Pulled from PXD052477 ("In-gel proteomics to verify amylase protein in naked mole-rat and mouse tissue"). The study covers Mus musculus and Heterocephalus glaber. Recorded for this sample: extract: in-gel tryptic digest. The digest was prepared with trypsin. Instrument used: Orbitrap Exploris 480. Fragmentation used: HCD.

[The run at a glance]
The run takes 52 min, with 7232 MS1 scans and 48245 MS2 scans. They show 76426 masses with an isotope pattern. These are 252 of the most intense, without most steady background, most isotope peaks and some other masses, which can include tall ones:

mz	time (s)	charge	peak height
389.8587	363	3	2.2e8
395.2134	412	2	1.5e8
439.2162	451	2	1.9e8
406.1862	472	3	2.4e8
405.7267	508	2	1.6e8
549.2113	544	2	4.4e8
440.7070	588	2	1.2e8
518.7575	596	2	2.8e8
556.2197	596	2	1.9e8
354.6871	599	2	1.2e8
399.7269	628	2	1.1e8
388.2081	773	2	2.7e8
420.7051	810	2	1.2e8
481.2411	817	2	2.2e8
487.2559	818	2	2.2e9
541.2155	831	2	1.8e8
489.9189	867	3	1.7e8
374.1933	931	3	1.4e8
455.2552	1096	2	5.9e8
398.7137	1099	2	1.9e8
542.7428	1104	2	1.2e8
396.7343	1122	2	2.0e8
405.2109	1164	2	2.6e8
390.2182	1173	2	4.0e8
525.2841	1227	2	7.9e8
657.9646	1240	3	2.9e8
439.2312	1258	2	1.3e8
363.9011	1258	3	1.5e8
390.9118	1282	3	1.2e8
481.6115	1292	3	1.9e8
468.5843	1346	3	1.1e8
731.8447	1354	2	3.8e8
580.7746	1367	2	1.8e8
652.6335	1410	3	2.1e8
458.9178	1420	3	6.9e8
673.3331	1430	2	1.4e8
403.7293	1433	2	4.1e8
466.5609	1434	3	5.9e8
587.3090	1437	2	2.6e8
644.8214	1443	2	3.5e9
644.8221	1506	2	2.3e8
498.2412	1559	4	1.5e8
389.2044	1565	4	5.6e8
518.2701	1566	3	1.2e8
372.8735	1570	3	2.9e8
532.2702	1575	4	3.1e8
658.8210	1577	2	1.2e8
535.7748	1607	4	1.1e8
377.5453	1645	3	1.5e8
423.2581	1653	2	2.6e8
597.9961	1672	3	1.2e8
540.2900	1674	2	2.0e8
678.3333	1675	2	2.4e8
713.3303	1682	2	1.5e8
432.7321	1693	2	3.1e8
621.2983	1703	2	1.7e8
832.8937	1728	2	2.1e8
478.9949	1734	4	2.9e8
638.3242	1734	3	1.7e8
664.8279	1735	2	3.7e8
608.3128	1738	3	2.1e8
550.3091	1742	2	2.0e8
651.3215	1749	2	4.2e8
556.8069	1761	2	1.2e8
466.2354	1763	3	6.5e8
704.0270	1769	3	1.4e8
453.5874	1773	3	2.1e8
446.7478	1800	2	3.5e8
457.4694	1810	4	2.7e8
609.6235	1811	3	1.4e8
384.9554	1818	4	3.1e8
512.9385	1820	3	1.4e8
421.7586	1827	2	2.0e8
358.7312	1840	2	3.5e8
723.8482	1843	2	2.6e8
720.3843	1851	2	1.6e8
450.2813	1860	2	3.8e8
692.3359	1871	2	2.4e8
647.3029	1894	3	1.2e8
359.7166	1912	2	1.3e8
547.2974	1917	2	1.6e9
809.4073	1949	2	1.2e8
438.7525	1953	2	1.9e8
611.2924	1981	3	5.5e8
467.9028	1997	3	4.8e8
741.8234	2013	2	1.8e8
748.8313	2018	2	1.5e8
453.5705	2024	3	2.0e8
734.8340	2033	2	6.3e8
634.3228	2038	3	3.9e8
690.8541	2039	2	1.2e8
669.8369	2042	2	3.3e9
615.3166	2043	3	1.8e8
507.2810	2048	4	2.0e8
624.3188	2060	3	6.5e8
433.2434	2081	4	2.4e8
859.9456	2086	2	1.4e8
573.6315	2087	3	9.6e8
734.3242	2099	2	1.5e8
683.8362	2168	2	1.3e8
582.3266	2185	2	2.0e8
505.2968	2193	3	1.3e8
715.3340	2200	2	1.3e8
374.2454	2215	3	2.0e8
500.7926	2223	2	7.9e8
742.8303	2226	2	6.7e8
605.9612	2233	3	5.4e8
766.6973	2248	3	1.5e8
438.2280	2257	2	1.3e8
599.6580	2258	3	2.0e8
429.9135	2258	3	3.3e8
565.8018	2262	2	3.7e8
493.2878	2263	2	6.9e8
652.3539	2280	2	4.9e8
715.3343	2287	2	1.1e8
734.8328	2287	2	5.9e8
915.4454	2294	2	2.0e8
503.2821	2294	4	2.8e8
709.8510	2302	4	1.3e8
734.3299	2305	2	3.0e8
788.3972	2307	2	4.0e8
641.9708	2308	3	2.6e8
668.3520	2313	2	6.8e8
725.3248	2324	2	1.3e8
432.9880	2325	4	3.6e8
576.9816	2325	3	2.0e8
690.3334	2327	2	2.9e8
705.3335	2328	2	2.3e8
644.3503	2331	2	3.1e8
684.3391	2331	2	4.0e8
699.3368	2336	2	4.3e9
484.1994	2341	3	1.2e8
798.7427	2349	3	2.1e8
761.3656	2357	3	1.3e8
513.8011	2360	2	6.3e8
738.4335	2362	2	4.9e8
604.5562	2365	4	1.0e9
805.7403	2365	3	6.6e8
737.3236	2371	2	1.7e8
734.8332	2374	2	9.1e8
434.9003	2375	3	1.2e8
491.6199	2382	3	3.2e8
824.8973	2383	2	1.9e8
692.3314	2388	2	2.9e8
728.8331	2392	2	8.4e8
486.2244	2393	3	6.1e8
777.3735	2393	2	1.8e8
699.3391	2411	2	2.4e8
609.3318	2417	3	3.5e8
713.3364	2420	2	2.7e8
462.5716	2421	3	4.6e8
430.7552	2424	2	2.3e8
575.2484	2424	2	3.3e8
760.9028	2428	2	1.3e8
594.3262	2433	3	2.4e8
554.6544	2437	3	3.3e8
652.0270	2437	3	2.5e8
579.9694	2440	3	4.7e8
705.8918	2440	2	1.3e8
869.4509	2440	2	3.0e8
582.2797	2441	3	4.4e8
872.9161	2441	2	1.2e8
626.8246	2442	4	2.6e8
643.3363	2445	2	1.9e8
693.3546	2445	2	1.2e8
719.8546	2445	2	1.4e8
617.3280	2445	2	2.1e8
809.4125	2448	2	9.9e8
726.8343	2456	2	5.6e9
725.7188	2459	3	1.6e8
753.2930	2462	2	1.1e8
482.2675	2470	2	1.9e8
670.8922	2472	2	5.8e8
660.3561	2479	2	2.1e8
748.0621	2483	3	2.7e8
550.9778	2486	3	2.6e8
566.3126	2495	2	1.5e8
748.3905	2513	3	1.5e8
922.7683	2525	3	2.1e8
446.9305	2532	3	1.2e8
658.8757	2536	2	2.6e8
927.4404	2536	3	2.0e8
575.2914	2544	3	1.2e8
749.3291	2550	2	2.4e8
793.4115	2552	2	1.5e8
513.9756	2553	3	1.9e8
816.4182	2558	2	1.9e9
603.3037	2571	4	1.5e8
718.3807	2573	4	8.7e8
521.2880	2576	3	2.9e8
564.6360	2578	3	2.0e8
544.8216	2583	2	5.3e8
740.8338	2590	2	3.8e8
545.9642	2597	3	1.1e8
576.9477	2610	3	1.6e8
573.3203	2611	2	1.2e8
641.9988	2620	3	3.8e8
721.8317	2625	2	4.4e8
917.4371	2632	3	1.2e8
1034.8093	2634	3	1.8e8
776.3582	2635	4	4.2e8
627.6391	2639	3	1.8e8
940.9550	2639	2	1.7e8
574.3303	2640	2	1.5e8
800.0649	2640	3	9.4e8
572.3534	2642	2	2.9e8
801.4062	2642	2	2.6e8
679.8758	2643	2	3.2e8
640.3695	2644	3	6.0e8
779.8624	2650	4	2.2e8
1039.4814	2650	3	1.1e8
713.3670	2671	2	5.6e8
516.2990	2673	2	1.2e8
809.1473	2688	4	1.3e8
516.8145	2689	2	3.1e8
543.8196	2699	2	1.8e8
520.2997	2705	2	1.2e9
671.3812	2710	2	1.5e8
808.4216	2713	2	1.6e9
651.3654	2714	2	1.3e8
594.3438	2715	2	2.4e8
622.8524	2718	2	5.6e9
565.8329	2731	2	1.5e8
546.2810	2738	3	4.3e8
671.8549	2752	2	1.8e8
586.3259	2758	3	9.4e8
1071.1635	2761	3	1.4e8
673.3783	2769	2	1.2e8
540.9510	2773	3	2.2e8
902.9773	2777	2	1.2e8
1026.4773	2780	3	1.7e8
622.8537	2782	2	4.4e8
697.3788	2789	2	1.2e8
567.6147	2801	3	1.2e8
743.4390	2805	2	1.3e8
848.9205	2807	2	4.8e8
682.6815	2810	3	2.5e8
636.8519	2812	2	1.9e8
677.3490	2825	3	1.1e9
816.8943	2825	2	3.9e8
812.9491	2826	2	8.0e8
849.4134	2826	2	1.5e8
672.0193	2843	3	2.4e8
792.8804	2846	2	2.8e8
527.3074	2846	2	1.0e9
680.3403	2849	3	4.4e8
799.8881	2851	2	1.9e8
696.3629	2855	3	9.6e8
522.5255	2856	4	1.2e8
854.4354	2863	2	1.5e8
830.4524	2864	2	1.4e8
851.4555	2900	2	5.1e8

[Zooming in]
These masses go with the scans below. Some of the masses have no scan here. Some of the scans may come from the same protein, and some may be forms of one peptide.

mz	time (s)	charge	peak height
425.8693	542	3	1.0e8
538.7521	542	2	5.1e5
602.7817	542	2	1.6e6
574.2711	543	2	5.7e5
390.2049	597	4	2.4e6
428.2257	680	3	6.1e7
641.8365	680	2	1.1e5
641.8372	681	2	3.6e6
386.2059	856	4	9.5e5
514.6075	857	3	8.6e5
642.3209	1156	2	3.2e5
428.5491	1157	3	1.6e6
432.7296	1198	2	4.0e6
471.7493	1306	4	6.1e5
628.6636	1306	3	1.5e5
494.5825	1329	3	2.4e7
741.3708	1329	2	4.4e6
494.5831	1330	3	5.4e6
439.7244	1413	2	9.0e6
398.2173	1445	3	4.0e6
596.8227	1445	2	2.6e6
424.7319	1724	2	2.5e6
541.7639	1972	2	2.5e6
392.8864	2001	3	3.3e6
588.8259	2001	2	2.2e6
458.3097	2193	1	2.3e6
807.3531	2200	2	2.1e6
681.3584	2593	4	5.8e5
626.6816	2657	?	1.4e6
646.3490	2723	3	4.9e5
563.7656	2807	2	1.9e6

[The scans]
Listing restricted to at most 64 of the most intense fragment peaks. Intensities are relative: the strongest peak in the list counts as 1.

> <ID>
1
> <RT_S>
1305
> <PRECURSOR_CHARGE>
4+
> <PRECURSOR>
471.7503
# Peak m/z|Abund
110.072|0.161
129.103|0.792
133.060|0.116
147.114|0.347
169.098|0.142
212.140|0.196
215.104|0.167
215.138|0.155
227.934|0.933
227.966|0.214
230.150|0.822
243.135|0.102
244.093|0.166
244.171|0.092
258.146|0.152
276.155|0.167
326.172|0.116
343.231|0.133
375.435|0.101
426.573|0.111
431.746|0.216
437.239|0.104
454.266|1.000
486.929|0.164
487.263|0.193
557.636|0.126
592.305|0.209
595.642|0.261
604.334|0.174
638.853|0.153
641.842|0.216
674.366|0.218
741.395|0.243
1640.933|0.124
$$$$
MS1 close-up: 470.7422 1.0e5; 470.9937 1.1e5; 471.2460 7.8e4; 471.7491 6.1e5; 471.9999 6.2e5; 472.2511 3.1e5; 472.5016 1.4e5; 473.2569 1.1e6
Fragment ions: {"147.11": "y1 +K", "276.16": "y2 +E", "604.33": "y5 +AEK", "741.40": "y6 +H", "592.31": "y10 2+", "641.84": "y11 2+ +V", "595.64": "y16 3+", "215.10": "b2 +VD", "129.10": "y1-H2O", "258.15": "y2-H2O", "110.07": "immonium H"}
Sequence: VDSTAKVAEIEHAEKEK (prob. 0.99)

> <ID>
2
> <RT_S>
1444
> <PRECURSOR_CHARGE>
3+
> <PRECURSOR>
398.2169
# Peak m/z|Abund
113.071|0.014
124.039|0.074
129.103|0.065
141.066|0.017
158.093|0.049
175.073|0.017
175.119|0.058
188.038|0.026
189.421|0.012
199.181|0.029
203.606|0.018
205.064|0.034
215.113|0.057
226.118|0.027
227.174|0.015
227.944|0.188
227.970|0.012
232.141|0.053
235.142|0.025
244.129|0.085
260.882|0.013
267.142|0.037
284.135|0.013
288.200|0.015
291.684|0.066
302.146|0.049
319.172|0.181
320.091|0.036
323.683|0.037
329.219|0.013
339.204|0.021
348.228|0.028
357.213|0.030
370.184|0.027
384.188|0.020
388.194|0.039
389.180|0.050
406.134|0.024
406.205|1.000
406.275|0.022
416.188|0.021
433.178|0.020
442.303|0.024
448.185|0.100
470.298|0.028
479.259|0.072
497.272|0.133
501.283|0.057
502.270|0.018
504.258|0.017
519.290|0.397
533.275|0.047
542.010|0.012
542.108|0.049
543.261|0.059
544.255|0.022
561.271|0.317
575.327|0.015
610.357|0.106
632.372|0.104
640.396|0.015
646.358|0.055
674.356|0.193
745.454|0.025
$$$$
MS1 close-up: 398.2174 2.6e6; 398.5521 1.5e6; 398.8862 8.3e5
Fragment ions: {"175.12": "y1 +R", "232.14": "y2 +G", "319.17": "y3 +S", "406.21": "y4 +S", "203.61": "y4 2+", "519.29": "y5 +L", "632.37": "y6 +L", "745.45": "y7 +I", "205.06": "b2 +GM[Oxidation]", "320.09": "b3 +D", "448.19": "b4 +K", "561.27": "b5 +I", "674.36": "b6 +L", "158.09": "y1-NH3", "215.11": "y2-NH3", "302.15": "y3-NH3", "388.19": "y4-H2O", "389.18": "y4-NH3", "501.28": "y5-H2O", "141.07": "b2-CH4SO", "384.19": "b4-CH4SO", "497.27": "b5-CH4SO", "543.26": "b5-H2O", "610.36": "b6-CH4SO", "533.28": "a5", "646.36": "a6", "175.07": "internal SS", "199.18": "internal IL-CO", "227.17": "internal IL", "244.13": "internal DK", "357.21": "internal DKI", "470.30": "internal DKIL"}
Sequence: GM[Oxidation]DKILLSSGR (prob. 0.99)

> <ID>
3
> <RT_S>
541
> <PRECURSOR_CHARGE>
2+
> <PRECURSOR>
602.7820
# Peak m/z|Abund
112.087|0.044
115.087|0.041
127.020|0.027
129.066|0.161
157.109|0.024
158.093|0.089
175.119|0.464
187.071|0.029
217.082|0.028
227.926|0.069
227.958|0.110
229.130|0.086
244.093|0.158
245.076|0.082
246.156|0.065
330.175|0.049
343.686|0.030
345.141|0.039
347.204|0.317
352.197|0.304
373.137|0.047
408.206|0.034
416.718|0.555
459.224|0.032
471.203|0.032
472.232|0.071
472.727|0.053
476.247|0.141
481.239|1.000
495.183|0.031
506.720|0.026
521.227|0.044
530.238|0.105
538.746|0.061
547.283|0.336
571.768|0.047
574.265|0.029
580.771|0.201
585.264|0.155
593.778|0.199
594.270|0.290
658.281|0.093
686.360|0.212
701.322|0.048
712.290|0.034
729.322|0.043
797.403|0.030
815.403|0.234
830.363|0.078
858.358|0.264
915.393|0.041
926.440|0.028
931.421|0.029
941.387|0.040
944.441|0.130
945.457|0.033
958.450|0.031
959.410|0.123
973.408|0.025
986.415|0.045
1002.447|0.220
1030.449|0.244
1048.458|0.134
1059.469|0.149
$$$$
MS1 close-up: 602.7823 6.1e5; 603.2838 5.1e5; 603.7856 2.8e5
Fragment ions: {"175.12": "y1 +R", "246.16": "y2 +A", "347.20": "y3 +T", "476.25": "y4 +E", "547.28": "y5 +A", "352.20": "y6 2+ +R", "416.72": "y7 2+ +E", "481.24": "y8 2+ +E", "574.27": "y10 2+ +AD", "129.07": "b2 +GA", "244.09": "b3 +D", "373.14": "b4 +E", "658.28": "b6 +ER", "729.32": "b7 +A", "858.36": "b8 +E", "959.41": "b9 +T", "1030.45": "b10 +A", "157.11": "y1-H2O", "158.09": "y1-NH3", "229.13": "y2-NH3", "330.18": "y3-NH3", "459.22": "y4-NH3", "686.36": "y6-NH3", "343.69": "y6-NH3 2+", "815.40": "y7-NH3", "408.21": "y7-NH3 2+", "944.44": "y8-NH3", "472.23": "y8-H2O 2+", "472.73": "y8-NH3 2+", "1059.47": "y9-NH3", "530.24": "y9-NH3 2+", "712.29": "b7-NH3", "471.20": "b9-H2O 2+", "506.72": "b10-H2O 2+", "345.14": "a4", "701.32": "a7", "830.36": "a8", "1002.45": "a10", "593.78": "precursor-H2O 2+", "594.27": "precursor-NH3 2+", "187.07": "internal AD", "217.08": "internal DE-CO", "245.08": "internal DE", "112.09": "immonium R-NH3"}
Sequence: GADEERAETAR (prob. 0.99)

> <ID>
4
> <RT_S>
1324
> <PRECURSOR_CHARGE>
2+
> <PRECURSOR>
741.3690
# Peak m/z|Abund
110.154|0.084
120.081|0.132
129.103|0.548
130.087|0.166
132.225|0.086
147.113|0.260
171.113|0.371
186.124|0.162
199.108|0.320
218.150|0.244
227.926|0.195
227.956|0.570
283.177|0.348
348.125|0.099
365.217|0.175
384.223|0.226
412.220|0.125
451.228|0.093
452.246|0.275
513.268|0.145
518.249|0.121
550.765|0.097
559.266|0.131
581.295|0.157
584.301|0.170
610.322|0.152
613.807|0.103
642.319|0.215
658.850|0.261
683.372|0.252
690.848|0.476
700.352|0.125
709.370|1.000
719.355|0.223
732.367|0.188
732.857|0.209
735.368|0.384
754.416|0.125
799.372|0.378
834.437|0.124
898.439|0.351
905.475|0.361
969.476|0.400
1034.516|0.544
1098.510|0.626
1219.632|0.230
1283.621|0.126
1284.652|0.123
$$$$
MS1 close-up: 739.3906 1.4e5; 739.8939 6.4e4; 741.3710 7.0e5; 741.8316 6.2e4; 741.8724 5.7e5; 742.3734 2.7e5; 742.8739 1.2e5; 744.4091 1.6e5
Fragment ions: {"147.11": "y1 +K", "218.15": "y2 +A", "365.22": "y3 +F", "452.25": "y4 +S", "581.30": "y5 +E", "799.37": "y7 +AM[Oxidation]", "898.44": "y8 +V", "969.48": "y9 +A", "1098.51": "y10 +E", "613.81": "y11 2+ +K", "1283.62": "y12 +G", "642.32": "y12 2+", "690.85": "y13 2+ +P", "199.11": "b2 +TP", "384.22": "b4 +GK", "513.27": "b5 +E", "584.30": "b6 +A", "683.37": "b7 +V", "754.42": "b8 +A", "451.23": "b9 2+ +M[Oxidation]", "559.27": "b11 2+ +ES", "129.10": "y1-H2O", "130.09": "y1-NH3", "735.37": "y7-CH4SO", "834.44": "y8-CH4SO", "905.48": "y9-CH4SO", "1034.52": "y10-CH4SO", "1219.63": "y12-CH4SO", "610.32": "y12-CH4SO 2+", "658.85": "y13-CH4SO 2+", "171.11": "a2", "709.37": "precursor-CH4SO 2+", "732.37": "precursor-H2O 2+", "732.86": "precursor-NH3 2+", "186.12": "internal GK", "283.18": "internal PGK", "348.13": "internal AM[Oxidation]E", "412.22": "internal PGKE", "120.08": "immonium F"}
Sequence: TPGKEAVAM[Oxidation]ESFAK (prob. 0.99)

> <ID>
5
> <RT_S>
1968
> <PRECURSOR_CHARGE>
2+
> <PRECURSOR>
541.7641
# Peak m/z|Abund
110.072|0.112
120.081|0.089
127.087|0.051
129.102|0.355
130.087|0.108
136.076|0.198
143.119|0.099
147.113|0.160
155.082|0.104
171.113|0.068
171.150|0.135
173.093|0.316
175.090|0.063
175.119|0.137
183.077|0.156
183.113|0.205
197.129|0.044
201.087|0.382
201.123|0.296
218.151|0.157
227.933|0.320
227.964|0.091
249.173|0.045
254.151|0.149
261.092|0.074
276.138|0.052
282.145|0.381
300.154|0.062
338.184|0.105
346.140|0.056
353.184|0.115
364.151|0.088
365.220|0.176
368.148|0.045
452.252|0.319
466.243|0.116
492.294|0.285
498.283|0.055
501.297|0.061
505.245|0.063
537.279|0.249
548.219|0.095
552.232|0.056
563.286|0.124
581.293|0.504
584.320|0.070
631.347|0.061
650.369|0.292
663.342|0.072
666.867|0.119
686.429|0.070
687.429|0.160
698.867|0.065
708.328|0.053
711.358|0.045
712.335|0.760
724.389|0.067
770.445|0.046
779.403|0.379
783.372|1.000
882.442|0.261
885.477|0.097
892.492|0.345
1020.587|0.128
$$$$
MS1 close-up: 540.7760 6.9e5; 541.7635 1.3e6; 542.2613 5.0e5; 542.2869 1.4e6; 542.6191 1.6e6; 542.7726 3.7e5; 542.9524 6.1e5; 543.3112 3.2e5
Relative to scan 4, the neutral mass is about 399.21 Da lighter. Recurring here: that scan's y1, y2, y3, y4 and y5.
Fragment ions: {"147.11": "y1 +K", "218.15": "y2 +A", "365.22": "y3 +F", "452.25": "y4 +S", "581.29": "y5 +E", "712.34": "y6 +M", "783.37": "y7 +A", "882.44": "y8 +V", "201.09": "b2 +EA", "300.15": "b3 +V", "129.10": "y1-H2O", "130.09": "y1-NH3", "201.12": "y2-NH3", "563.29": "y5-H2O", "183.08": "b2-H2O", "282.15": "b3-H2O", "353.18": "b4-H2O", "173.09": "a2", "143.12": "internal AV-CO", "171.11": "internal AV", "261.09": "internal ME", "346.14": "internal ESF-H2O", "364.15": "internal ESF", "120.08": "immonium F"}
Sequence: EAVAMESFAK (prob. 0.99)

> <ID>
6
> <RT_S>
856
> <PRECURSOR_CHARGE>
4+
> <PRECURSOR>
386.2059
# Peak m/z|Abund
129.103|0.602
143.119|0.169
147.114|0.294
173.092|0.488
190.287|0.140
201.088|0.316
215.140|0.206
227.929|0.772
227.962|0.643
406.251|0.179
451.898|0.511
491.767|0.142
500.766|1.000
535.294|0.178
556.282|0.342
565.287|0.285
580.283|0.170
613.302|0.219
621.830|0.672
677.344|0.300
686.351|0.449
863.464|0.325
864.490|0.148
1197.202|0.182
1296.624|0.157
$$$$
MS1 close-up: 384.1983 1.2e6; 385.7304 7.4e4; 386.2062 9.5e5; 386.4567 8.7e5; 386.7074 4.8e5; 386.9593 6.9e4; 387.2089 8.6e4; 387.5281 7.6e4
Fragment ions: {"147.11": "y1 +K", "406.25": "y3 +KM", "535.29": "y4 +E", "863.46": "y7 +AEK", "500.77": "y8 2+ +H", "565.29": "y9 2+ +E", "621.83": "y10 2+ +I", "686.35": "y11 2+ +E", "129.10": "y1-H2O", "491.77": "y8-H2O 2+", "556.28": "y9-H2O 2+", "677.34": "y11-H2O 2+", "143.12": "a2", "173.09": "internal AE-CO", "201.09": "internal AE"}
Sequence: VAEIEHAEKEKMK (prob. 0.99)

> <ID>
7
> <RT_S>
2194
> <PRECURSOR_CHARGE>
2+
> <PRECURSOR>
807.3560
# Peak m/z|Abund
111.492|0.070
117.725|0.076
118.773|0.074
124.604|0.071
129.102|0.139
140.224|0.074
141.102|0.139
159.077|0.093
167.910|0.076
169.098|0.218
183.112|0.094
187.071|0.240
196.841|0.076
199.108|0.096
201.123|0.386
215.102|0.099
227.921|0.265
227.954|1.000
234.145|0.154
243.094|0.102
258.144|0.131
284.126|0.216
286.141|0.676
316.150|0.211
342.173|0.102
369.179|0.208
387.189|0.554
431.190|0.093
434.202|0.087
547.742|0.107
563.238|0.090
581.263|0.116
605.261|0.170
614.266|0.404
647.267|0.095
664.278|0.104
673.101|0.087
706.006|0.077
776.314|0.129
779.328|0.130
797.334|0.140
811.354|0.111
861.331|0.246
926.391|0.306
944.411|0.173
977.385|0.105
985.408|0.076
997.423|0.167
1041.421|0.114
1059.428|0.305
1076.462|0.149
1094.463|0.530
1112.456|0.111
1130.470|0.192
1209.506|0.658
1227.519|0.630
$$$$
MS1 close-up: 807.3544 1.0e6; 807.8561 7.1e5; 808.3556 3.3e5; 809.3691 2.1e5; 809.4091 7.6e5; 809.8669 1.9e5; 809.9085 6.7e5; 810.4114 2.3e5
Fragment ions: -
Sequence: not identified

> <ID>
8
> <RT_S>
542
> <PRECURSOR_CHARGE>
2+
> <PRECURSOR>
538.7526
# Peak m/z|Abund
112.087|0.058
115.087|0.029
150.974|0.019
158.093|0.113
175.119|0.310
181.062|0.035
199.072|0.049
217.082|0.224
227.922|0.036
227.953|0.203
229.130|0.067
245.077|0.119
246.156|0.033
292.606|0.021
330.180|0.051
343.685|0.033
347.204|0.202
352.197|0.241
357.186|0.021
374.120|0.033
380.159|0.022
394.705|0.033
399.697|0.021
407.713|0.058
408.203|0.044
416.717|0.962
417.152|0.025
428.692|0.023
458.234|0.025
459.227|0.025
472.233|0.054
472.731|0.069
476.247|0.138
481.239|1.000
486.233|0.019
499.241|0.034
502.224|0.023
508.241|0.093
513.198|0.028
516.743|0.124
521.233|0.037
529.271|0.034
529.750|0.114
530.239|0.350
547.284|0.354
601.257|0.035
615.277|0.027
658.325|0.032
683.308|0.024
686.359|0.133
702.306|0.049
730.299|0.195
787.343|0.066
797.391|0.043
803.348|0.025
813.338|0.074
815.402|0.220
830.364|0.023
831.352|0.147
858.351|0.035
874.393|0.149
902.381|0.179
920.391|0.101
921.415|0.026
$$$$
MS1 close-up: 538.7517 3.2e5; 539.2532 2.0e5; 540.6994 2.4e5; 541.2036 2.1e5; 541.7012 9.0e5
Compared with scan 3, the neutral mass is about 128.06 Da lighter. The two peak together, so the shorter may have broken off the longer in the ion source. Recurring here: that scan's y1, y2, y3, y4, y5, y6 2+, y7 2+ and y8 2+. Moved by the same mass: that scan's b4 to 245.08 (b2 here), b7 to 601.26 (b5 here), b8 to 730.30 (b6 here), b9 to 831.35 (b7 here), b10 to 902.38 (b8 here).
Fragment ions: {"175.12": "y1 +R", "246.16": "y2 +A", "347.20": "y3 +T", "476.25": "y4 +E", "547.28": "y5 +A", "352.20": "y6 2+ +R", "416.72": "y7 2+ +E", "481.24": "y8 2+ +E", "245.08": "b2 +DE", "374.12": "b3 +E", "601.26": "b5 +RA", "730.30": "b6 +E", "831.35": "b7 +T", "902.38": "b8 +A", "158.09": "y1-NH3", "229.13": "y2-NH3", "330.18": "y3-NH3", "458.23": "y4-H2O", "529.27": "y5-H2O", "686.36": "y6-NH3", "343.69": "y6-NH3 2+", "815.40": "y7-NH3", "407.71": "y7-H2O 2+", "408.20": "y7-NH3 2+", "472.23": "y8-H2O 2+", "513.20": "b4-NH3", "813.34": "b7-H2O", "217.08": "a2", "702.31": "a6", "803.35": "a7", "874.39": "a8", "529.75": "precursor-H2O 2+", "530.24": "precursor-NH3 2+", "357.19": "internal ERA", "486.23": "internal EERA", "112.09": "immonium R-NH3"}
Sequence: DEERAETAR (prob. 0.99)

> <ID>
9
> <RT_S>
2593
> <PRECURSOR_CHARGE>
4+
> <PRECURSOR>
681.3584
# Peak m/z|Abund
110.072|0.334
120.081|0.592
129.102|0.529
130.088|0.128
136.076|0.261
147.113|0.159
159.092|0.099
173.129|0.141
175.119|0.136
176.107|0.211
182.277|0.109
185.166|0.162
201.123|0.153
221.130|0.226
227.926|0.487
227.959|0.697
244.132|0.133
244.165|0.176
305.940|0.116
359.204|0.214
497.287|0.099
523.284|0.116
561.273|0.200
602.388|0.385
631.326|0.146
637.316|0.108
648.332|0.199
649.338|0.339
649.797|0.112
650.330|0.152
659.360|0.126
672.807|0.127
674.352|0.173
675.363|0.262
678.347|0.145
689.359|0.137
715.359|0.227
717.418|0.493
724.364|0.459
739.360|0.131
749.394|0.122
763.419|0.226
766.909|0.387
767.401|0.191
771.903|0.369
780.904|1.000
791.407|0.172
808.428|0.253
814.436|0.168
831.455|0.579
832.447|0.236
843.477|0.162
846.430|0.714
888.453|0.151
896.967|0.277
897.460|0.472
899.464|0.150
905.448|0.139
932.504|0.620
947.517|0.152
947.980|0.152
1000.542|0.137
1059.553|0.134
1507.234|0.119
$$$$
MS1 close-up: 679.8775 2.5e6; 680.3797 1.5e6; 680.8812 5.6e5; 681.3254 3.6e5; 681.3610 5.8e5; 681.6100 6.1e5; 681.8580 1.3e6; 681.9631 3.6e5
Fragment ions: {"147.11": "y1 +K", "602.39": "y6", "717.42": "y7 +D", "359.20": "y7 2+", "831.46": "y8 +N", "932.50": "y9 +T", "561.27": "b5", "674.35": "b6 +L", "724.36": "b14 2+", "780.90": "b15 2+ +L", "846.43": "b16 2+ +M", "631.33": "b18 3+ +VT", "129.10": "y1-H2O", "130.09": "y1-NH3", "814.44": "y8-NH3", "715.36": "b14-H2O 2+", "771.90": "b15-H2O 2+"}
Sequence: GM[Oxidation]DKILLSSGRDASLMVTNDGATILK (prob. 0.90)

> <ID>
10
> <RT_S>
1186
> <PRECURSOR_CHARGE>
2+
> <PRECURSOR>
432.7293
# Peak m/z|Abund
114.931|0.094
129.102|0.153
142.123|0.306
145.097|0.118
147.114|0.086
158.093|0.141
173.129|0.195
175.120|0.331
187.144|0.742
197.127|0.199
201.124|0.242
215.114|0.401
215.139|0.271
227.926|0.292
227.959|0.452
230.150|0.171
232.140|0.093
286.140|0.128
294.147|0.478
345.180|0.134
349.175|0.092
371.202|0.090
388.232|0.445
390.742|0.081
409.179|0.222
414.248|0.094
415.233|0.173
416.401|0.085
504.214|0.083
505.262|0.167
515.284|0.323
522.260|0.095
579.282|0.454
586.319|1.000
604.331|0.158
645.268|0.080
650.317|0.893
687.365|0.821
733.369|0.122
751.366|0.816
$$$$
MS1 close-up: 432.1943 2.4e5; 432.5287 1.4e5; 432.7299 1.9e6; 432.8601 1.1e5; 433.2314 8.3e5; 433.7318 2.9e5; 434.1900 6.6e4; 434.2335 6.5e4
Fragment ions: {"147.11": "y1 +K", "294.15": "y2 +M[Oxidation]", "409.18": "y3 +D", "522.26": "y4 +L", "579.28": "y5 +G", "650.32": "y6 +A", "751.37": "y7 +T", "215.14": "b2 +IT", "129.10": "y1-H2O", "230.15": "y2-CH4SO", "345.18": "y3-CH4SO", "515.28": "y5-CH4SO", "586.32": "y6-CH4SO", "687.37": "y7-CH4SO", "197.13": "b2-H2O", "187.14": "a2", "286.14": "internal GLD"}
Sequence: ITAGLDM[Oxidation]K (prob. 0.99)

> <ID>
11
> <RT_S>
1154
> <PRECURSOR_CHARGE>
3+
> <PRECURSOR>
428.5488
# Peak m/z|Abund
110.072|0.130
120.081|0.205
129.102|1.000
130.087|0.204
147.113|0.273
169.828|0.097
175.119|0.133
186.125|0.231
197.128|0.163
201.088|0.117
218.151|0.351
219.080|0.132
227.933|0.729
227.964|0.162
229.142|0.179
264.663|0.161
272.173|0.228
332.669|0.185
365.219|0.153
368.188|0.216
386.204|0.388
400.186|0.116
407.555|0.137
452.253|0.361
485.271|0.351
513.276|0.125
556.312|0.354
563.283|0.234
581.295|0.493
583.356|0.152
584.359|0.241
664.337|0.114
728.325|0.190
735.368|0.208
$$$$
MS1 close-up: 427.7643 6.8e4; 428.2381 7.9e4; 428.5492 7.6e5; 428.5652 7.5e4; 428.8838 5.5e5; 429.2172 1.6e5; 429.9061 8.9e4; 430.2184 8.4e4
Compared with scan 4, the neutral mass is about 198.10 Da lighter. The peaks in common include scan 4's y1, y2, y3, y4 and y5. Shifted by that mass: scan 4's b4 to 186.13 (b2 here), b6 to 386.20 (b4 here), b7 to 485.27 (b5 here), b8 to 556.31 (b6 here).
Fragment ions: {"147.11": "y1 +K", "218.15": "y2 +A", "365.22": "y3 +F", "452.25": "y4 +S", "581.30": "y5 +E", "728.33": "y6 +M[Oxidation]", "400.19": "y7 2+ +A", "186.13": "b2 +GK", "386.20": "b4 +EA", "485.27": "b5 +V", "556.31": "b6 +A", "129.10": "y1-H2O", "130.09": "y1-NH3", "563.28": "y5-H2O", "664.34": "y6-CH4SO", "735.37": "y7-CH4SO", "368.19": "b4-H2O", "201.09": "internal EA", "219.08": "internal AM[Oxidation]", "120.08": "immonium F"}
Sequence: GKEAVAM[Oxidation]ESFAK (prob. 0.99)

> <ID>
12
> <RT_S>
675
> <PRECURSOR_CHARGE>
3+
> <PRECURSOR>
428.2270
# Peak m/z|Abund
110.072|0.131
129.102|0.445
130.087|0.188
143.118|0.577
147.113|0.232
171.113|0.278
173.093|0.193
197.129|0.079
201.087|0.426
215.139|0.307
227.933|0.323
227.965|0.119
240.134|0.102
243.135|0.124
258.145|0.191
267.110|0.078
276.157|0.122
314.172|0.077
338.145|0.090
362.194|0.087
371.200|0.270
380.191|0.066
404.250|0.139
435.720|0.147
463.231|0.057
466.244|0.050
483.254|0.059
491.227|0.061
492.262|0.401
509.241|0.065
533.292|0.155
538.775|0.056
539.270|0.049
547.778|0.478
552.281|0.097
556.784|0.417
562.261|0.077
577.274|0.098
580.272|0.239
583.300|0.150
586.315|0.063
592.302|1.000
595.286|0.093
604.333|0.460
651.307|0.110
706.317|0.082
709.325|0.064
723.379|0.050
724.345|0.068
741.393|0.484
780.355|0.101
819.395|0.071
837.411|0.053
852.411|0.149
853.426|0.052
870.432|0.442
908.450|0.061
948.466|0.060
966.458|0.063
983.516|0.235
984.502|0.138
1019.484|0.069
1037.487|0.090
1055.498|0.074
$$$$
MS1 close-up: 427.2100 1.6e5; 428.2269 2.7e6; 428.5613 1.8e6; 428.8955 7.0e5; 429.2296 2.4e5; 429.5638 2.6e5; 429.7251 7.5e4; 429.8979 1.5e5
Relative to scan 6, this peptide measures about 259.14 Da lighter. Shared peaks include scan 6's y1. Shifted by that mass, divided by the ion's charge: that scan's y4 to 276.16 (y2 here), y7 to 604.33 (y5 here), y8 2+ to 371.20 (y6 2+ here), y9 2+ to 435.72 (y7 2+ here), y10 2+ to 492.26 (y8 2+ here).
Fragment ions: {"147.11": "y1 +K", "276.16": "y2 +E", "404.25": "y3 +K", "533.29": "y4 +E", "604.33": "y5 +A", "741.39": "y6 +H", "371.20": "y6 2+", "870.43": "y7 +E", "435.72": "y7 2+", "983.52": "y8 +I", "492.26": "y8 2+", "556.78": "y9 2+ +E", "592.30": "y10 2+ +A", "171.11": "b2 +VA", "129.10": "y1-H2O", "130.09": "y1-NH3", "258.15": "y2-H2O", "586.32": "y5-H2O", "723.38": "y6-H2O", "362.19": "y6-H2O 2+", "483.25": "y8-H2O 2+", "547.78": "y9-H2O 2+", "583.30": "y10-H2O 2+", "143.12": "a2", "173.09": "internal AE-CO", "201.09": "internal AE", "215.14": "internal EI-CO", "243.14": "internal EI", "267.11": "internal EH", "314.17": "internal AEI", "338.15": "internal EHA", "380.19": "internal IEH", "466.24": "internal HAEK", "110.07": "immonium H"}
Sequence: VAEIEHAEKEK (prob. 0.99)

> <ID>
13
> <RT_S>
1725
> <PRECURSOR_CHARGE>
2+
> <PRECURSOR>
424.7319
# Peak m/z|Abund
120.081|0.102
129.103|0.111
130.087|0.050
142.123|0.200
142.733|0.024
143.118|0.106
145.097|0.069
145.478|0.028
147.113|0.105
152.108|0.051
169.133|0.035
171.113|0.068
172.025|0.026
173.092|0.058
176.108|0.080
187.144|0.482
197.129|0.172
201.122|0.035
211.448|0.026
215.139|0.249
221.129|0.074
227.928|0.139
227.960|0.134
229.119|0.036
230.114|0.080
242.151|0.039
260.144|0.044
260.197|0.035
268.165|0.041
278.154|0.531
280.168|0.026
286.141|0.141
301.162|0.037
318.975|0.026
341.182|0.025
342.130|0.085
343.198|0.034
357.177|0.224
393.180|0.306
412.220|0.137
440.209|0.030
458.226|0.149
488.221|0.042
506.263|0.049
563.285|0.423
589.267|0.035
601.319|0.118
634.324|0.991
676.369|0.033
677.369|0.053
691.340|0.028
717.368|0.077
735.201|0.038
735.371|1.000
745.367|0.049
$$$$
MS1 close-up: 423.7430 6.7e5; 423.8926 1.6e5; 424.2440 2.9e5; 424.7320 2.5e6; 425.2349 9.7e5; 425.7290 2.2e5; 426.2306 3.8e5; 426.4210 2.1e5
Relative to scan 10, this peptide measures about 15.99 Da lighter. Recurring here: that scan's b2 and y1. Shifted by that mass: scan 10's y2 to 278.15, y3 to 393.18, y4 to 506.26, y5 to 563.29, y6 to 634.32.
Fragment ions: {"147.11": "y1 +K", "278.15": "y2 +M", "393.18": "y3 +D", "506.26": "y4 +L", "563.29": "y5 +G", "634.32": "y6 +A", "735.37": "y7 +T", "215.14": "b2 +IT", "343.20": "b4 +AG", "129.10": "y1-H2O", "130.09": "y1-NH3", "260.14": "y2-H2O", "717.37": "y7-H2O", "197.13": "b2-H2O", "268.17": "b3-H2O", "187.14": "a2", "143.12": "internal GL-CO", "145.10": "internal TA-CO", "171.11": "internal GL", "173.09": "internal TA", "201.12": "internal LD-CO", "229.12": "internal LD", "230.11": "internal TAG", "242.15": "internal AGL", "286.14": "internal GLD", "357.18": "internal AGLD"}
Sequence: ITAGLDMK (prob. 0.99)

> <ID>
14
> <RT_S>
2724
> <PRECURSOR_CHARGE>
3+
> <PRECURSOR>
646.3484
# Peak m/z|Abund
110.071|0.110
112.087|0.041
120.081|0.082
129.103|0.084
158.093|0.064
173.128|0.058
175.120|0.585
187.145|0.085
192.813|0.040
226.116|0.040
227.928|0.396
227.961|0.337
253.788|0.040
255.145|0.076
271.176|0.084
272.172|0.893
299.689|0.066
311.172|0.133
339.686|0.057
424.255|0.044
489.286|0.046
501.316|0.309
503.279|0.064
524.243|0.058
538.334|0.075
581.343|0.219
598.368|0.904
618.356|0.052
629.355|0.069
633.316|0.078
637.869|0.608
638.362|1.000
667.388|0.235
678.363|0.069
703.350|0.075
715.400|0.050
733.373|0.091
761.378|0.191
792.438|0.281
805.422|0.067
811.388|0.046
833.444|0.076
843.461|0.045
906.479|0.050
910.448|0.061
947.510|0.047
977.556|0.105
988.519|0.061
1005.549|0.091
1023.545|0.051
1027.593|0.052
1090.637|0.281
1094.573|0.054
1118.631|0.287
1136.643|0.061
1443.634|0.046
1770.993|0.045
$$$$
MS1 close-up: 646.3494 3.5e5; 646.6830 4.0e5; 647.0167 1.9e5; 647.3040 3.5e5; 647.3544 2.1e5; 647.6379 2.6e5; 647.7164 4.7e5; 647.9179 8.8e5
Fragment ions: {"175.12": "y1 +R", "272.17": "y2 +P", "715.40": "y6", "843.46": "y7 +Q", "1027.59": "y9 +LA", "524.24": "b5", "811.39": "b7 +LC[Propionamide]", "910.45": "b8 +V", "1023.55": "b9 +L", "1094.57": "b10 +A", "833.44": "b15 2+", "158.09": "y1-NH3", "255.15": "y2-NH3", "703.35": "b13-NH3 2+", "173.13": "a2", "110.07": "immonium H", "112.09": "immonium R-NH3"}
Sequence: SLHDALC[Propionamide]VLAQTVKDPR (prob. 0.60); something unlisted (prob. 0.40)

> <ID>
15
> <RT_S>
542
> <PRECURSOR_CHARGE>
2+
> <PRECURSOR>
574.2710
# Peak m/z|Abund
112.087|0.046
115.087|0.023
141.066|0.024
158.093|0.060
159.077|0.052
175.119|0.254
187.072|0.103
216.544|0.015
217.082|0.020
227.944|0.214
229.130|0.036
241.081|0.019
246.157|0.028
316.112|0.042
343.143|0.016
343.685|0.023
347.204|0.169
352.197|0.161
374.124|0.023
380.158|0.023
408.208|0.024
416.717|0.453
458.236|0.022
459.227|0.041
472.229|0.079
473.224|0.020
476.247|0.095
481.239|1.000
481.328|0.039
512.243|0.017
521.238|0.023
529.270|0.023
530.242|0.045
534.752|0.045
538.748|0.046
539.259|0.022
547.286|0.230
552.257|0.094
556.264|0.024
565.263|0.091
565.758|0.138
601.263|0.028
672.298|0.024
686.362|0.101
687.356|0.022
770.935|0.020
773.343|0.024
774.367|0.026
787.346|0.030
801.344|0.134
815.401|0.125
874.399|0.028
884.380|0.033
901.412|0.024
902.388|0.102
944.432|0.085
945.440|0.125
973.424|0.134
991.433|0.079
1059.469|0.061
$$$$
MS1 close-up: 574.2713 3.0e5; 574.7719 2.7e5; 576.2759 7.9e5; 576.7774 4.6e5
Against scan 3, the neutral mass is about 57.02 Da lighter. The two peak together, so the shorter may have broken off the longer in the ion source. The peaks in common include that scan's y1, y2, y3, y4, y5, y6 2+, y7 2+ and y8 2+. Shifted by that mass: scan 3's b3 to 187.07 (b2 here), b4 to 316.11 (b3 here), b6 to 601.26 (b5 here), b7 to 672.30 (b6 here), b8 to 801.34 (b7 here).
Fragment ions: {"175.12": "y1 +R", "246.16": "y2 +A", "347.20": "y3 +T", "476.25": "y4 +E", "547.29": "y5 +A", "352.20": "y6 2+ +R", "416.72": "y7 2+ +E", "481.24": "y8 2+ +E", "538.75": "y9 2+ +D", "187.07": "b2 +AD", "316.11": "b3 +E", "601.26": "b5 +ER", "672.30": "b6 +A", "801.34": "b7 +E", "902.39": "b8 +T", "973.42": "b9 +A", "158.09": "y1-NH3", "229.13": "y2-NH3", "458.24": "y4-H2O", "459.23": "y4-NH3", "529.27": "y5-H2O", "686.36": "y6-NH3", "343.69": "y6-NH3 2+", "815.40": "y7-NH3", "408.21": "y7-NH3 2+", "472.23": "y8-H2O 2+", "1059.47": "y9-NH3", "530.24": "y9-NH3 2+", "884.38": "b8-H2O", "159.08": "a2", "773.34": "a7", "874.40": "a8", "565.26": "precursor-H2O 2+", "565.76": "precursor-NH3 2+", "112.09": "immonium R-NH3"}
Sequence: ADEERAETAR (prob. 0.99)

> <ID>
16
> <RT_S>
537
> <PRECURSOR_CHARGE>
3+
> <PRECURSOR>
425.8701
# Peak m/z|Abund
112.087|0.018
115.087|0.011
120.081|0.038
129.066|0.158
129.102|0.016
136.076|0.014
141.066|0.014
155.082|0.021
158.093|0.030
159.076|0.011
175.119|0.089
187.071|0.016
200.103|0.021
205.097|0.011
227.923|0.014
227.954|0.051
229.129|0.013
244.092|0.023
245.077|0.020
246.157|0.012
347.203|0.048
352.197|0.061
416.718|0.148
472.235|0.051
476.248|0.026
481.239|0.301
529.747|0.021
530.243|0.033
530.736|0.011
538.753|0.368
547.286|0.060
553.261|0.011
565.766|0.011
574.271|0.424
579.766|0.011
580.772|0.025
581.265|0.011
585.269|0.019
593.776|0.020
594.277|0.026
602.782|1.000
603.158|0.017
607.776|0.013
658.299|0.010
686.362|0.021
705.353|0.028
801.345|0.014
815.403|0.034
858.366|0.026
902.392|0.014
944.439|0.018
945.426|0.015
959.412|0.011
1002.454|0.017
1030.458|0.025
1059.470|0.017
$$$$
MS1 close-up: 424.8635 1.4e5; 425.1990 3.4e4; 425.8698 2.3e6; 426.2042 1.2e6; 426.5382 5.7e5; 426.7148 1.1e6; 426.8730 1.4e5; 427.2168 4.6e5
Against scan 3, the neutral mass is about 71.04 Da heavier. The two peak together, so the shorter may have broken off the longer in the ion source. Shared peaks include that scan's y2, y3, y4, y5, y6 2+, y7 2+, y8 2+ and y10 2+. Shifted by that mass: that scan's b2 to 200.10 (b3 here).
Fragment ions: {"175.12": "y1 +R", "246.16": "y2 +A", "347.20": "y3 +T", "476.25": "y4 +E", "547.29": "y5 +A", "352.20": "y6 2+ +R", "416.72": "y7 2+ +E", "481.24": "y8 2+ +E", "538.75": "y9 2+ +D", "574.27": "y10 2+ +A", "602.78": "y11 2+ +G", "129.07": "b2 +AG", "200.10": "b3 +A", "158.09": "y1-NH3", "229.13": "y2-NH3", "686.36": "y6-NH3", "815.40": "y7-NH3", "944.44": "y8-NH3", "472.24": "y8-H2O 2+", "1059.47": "y9-NH3", "529.75": "y9-H2O 2+", "530.24": "y9-NH3 2+", "593.78": "y11-H2O 2+", "159.08": "internal AD-CO", "187.07": "internal AD", "244.09": "internal GAD", "245.08": "internal DE", "112.09": "immonium R-NH3", "594.28": "y11-H2O 2+ iso1"}
Sequence: AGADEERAETAR (prob. 0.99)

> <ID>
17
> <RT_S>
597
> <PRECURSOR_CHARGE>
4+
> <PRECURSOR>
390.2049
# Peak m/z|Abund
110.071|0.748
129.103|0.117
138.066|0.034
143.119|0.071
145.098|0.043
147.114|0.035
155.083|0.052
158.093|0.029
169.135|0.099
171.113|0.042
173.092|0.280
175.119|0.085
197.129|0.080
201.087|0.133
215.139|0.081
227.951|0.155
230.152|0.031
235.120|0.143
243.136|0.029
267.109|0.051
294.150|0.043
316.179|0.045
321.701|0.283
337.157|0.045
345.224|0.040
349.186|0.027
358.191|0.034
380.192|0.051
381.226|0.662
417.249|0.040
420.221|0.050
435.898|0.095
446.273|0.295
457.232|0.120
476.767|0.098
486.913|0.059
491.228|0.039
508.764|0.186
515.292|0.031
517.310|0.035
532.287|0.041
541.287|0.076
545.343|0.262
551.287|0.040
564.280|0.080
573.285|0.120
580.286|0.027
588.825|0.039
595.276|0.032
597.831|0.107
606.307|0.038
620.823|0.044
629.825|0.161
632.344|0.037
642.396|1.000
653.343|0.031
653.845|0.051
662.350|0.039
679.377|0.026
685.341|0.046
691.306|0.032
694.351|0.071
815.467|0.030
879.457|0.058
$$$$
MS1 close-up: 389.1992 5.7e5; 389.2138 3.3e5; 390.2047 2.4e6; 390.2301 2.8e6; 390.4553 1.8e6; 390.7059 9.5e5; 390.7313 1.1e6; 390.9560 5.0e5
Relative to scan 6, this peptide measures about 16.00 Da heavier. The peaks in common include scan 6's y1. Shifted by that mass, divided by the ion's charge: scan 6's y4 to 551.29, y7 to 879.46, y8 2+ to 508.76, y9 2+ to 573.29, y10 2+ to 629.83.
Fragment ions: {"147.11": "y1 +K", "294.15": "y2 +M[Oxidation]", "551.29": "y4 +EK", "679.38": "y5 +K", "879.46": "y7 +AE", "508.76": "y8 2+ +H", "573.29": "y9 2+ +E", "629.83": "y10 2+ +I", "420.22": "y10 3+", "694.35": "y11 2+ +E", "486.91": "y12 3+ +A", "171.11": "b2 +VA", "129.10": "y1-H2O", "230.15": "y2-CH4SO", "662.35": "y5-NH3", "815.47": "y7-CH4SO", "476.77": "y8-CH4SO 2+", "541.29": "y9-CH4SO 2+", "564.28": "y9-H2O 2+", "597.83": "y10-CH4SO 2+", "620.82": "y10-H2O 2+", "685.34": "y11-H2O 2+", "143.12": "a2", "380.19": "internal IEH", "110.07": "immonium H"}
Sequence: VAEIEHAEKEKM[Oxidation]K (prob. 0.99)

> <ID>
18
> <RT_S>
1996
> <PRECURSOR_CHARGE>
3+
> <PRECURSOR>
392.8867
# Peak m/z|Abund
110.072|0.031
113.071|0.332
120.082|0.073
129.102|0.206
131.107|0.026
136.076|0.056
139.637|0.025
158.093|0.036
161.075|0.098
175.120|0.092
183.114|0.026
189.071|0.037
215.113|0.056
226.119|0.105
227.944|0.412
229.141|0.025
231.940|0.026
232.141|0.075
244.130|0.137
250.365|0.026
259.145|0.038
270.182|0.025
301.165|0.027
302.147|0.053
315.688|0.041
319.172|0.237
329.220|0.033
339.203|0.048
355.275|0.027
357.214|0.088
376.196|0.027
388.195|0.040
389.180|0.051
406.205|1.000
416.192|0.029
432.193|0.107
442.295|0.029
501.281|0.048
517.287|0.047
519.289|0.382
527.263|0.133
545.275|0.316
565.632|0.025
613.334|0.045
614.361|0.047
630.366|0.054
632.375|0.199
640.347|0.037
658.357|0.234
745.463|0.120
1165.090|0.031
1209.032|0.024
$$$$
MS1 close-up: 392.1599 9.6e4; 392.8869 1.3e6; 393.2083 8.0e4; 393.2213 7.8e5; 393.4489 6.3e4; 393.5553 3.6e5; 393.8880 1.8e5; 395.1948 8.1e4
Against scan 2, the neutral mass is about 15.99 Da lighter. The peaks in common include scan 2's y1, y2, y3, y4, y5, y6 and y7. Shifted by that mass: that scan's b2 to 189.07, b4 to 432.19, b5 to 545.28, b6 to 658.36.
Fragment ions: {"175.12": "y1 +R", "232.14": "y2 +G", "319.17": "y3 +S", "406.21": "y4 +S", "519.29": "y5 +L", "632.38": "y6 +L", "745.46": "y7 +I", "189.07": "b2 +GM", "432.19": "b4 +DK", "545.28": "b5 +I", "658.36": "b6 +L", "158.09": "y1-NH3", "215.11": "y2-NH3", "301.17": "y3-H2O", "302.15": "y3-NH3", "388.20": "y4-H2O", "389.18": "y4-NH3", "501.28": "y5-H2O", "614.36": "y6-H2O", "527.26": "b5-H2O", "640.35": "b6-H2O", "161.08": "a2", "630.37": "a6", "244.13": "internal DK", "357.21": "internal DKI"}
Sequence: GMDKILLSSGR (prob. 0.99)

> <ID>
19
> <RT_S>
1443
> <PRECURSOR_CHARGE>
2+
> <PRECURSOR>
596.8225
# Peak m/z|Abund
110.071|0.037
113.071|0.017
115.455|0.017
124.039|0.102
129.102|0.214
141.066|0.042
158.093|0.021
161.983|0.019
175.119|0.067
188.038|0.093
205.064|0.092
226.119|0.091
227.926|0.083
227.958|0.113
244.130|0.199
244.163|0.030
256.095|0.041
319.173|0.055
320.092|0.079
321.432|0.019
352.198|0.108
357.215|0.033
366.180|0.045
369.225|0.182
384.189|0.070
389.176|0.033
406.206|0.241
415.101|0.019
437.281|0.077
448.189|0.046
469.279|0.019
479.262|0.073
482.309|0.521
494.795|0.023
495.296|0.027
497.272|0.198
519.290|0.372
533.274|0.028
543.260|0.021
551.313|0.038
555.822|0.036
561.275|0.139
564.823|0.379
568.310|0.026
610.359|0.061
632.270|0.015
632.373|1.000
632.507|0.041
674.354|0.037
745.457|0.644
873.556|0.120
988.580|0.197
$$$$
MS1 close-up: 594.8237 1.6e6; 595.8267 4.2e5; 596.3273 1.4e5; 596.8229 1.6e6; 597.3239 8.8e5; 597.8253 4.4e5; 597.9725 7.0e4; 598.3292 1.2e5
The same neutral mass as scan 2, in a different charge state and at about the same time. The peaks in common include scan 2's b5, b6, y1, y3, y4, y5, y6 and y7.
Fragment ions: {"175.12": "y1 +R", "319.17": "y3 +SG", "406.21": "y4 +S", "519.29": "y5 +L", "632.37": "y6 +L", "745.46": "y7 +I", "873.56": "y8 +K", "437.28": "y8 2+", "988.58": "y9 +D", "494.80": "y9 2+", "568.31": "y10 2+ +M[Oxidation]", "205.06": "b2 +GM[Oxidation]", "320.09": "b3 +D", "448.19": "b4 +K", "561.28": "b5 +I", "674.35": "b6 +L", "158.09": "y1-NH3", "389.18": "y4-NH3", "141.07": "b2-CH4SO", "256.10": "b3-CH4SO", "384.19": "b4-CH4SO", "497.27": "b5-CH4SO", "543.26": "b5-H2O", "610.36": "b6-CH4SO", "533.27": "a5", "564.82": "precursor-CH4SO 2+", "244.13": "internal DK", "357.22": "internal DKI", "495.30": "y9 2+ iso1"}
Sequence: GM[Oxidation]DKILLSSGR (prob. 0.99)

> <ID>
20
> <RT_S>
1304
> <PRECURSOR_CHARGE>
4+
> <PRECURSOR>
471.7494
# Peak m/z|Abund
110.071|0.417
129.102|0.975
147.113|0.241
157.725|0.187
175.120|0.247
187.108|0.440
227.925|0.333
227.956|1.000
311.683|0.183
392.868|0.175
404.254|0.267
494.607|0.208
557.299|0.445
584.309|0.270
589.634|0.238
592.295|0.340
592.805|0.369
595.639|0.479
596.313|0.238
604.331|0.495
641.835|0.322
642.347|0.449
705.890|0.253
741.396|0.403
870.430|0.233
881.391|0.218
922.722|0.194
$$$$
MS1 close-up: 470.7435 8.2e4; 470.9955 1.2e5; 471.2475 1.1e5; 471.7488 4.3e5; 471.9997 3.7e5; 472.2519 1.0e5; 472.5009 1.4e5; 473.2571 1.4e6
Same precursor as scan 1 and at about the same time. Recurring here: scan 1's y1, y5, y6, y10 2+, y11 2+ and y16 3+.
Fragment ions: {"147.11": "y1 +K", "404.25": "y3 +KE", "604.33": "y5 +AE", "741.40": "y6 +H", "870.43": "y7 +E", "592.30": "y10 2+ +AEI", "641.84": "y11 2+ +V", "705.89": "y12 2+ +K", "494.61": "y13 3+ +A", "557.30": "y15 3+ +ST", "595.64": "y16 3+ +D", "129.10": "y1-H2O", "584.31": "b6-H2O", "187.11": "a2", "110.07": "immonium H"}
Sequence: VDSTAKVAEIEHAEKEK (prob. 0.99)

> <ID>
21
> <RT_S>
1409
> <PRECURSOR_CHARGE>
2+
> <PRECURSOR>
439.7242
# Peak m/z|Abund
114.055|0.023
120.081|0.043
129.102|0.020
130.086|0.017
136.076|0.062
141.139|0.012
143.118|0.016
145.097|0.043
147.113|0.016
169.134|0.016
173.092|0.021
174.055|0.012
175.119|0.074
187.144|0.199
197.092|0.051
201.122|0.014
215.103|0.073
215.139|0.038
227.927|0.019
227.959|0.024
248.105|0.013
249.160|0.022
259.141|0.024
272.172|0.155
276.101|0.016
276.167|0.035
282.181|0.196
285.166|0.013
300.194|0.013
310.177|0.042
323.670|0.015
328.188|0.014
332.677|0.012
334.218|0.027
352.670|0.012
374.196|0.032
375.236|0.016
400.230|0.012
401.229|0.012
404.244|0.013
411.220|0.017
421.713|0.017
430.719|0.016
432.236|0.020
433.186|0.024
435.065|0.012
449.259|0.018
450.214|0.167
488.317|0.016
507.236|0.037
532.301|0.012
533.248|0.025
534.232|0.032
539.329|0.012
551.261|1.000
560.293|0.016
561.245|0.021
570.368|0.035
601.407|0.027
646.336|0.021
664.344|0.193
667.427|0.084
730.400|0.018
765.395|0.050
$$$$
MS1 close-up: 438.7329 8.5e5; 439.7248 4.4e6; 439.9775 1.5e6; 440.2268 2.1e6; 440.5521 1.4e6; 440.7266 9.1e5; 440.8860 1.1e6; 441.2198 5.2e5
Fragment ions: {"175.12": "y1 +R", "450.21": "y3 +QM[Oxidation]", "551.26": "y4 +T", "664.34": "y5 +L", "332.68": "y5 2+", "215.10": "b2 +DV", "328.19": "b3 +L", "433.19": "y3-NH3", "533.25": "y4-H2O", "534.23": "y4-NH3", "646.34": "y5-H2O", "323.67": "y5-H2O 2+", "197.09": "b2-H2O", "310.18": "b3-H2O", "411.22": "b4-H2O", "300.19": "a3", "430.72": "precursor-H2O 2+", "187.14": "internal LT-CO", "215.14": "internal LT", "248.11": "internal QM[Oxidation]-CO", "276.10": "internal QM[Oxidation]"}
Sequence: DVLTQM[Oxidation]R (prob. 0.95)

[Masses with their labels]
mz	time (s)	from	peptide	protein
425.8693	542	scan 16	AGADEERAETAR	Cct2
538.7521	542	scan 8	DEERAETAR	Cct2
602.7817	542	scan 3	GADEERAETAR	Cct2
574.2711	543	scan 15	ADEERAETAR	Cct2
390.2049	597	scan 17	VAEIEHAEKEKM[Oxidation]K	Cct2
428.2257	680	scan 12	VAEIEHAEKEK	Cct2
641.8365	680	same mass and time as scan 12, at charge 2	VAEIEHAEKEK	Cct2
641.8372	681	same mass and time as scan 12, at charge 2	VAEIEHAEKEK	Cct2
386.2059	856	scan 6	VAEIEHAEKEKMK	Cct2
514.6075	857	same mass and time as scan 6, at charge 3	VAEIEHAEKEKMK	Cct2
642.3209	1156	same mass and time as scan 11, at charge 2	GKEAVAM[Oxidation]ESFAK	Cct2
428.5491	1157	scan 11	GKEAVAM[Oxidation]ESFAK	Cct2
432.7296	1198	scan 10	ITAGLDM[Oxidation]K	Cct2
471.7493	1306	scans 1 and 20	VDSTAKVAEIEHAEKEK	Cct2
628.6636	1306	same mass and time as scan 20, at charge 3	VDSTAKVAEIEHAEKEK	Cct2
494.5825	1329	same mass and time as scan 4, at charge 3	TPGKEAVAM[Oxidation]ESFAK	Cct2
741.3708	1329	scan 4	TPGKEAVAM[Oxidation]ESFAK	Cct2
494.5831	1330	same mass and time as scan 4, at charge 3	TPGKEAVAM[Oxidation]ESFAK	Cct2
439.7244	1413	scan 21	DVLTQM[Oxidation]R	Nckap1
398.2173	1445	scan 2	GM[Oxidation]DKILLSSGR	Cct2
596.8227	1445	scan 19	GM[Oxidation]DKILLSSGR	Cct2
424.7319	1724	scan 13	ITAGLDMK	Cct2
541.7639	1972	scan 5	EAVAMESFAK	Cct2
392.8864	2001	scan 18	GMDKILLSSGR	Cct2
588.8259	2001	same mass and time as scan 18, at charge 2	GMDKILLSSGR	Cct2
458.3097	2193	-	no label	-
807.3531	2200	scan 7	no label	-
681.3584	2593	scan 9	GM[Oxidation]DKILLSSGRDASLMVTNDGATILK	CCT2
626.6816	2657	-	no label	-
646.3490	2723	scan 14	SLHDALC[Propionamide]VLAQTVKDPR (uncertain)	Cct2, if the peptide is right
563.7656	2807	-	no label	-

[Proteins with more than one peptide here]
- Scans 1, 2, 3, 4, 5, 6, 8, 10, 11, 12, 13, 15, 16, 17, 18, 19 and 20: 12 peptides of T-complex protein 1 subunit beta (Cct2, P80314, Mus musculus). These scans cover residues 14-25, 47-57, 258-276, 428-441 and 474-481 of its 535 residues. Scan 14 may belong here too.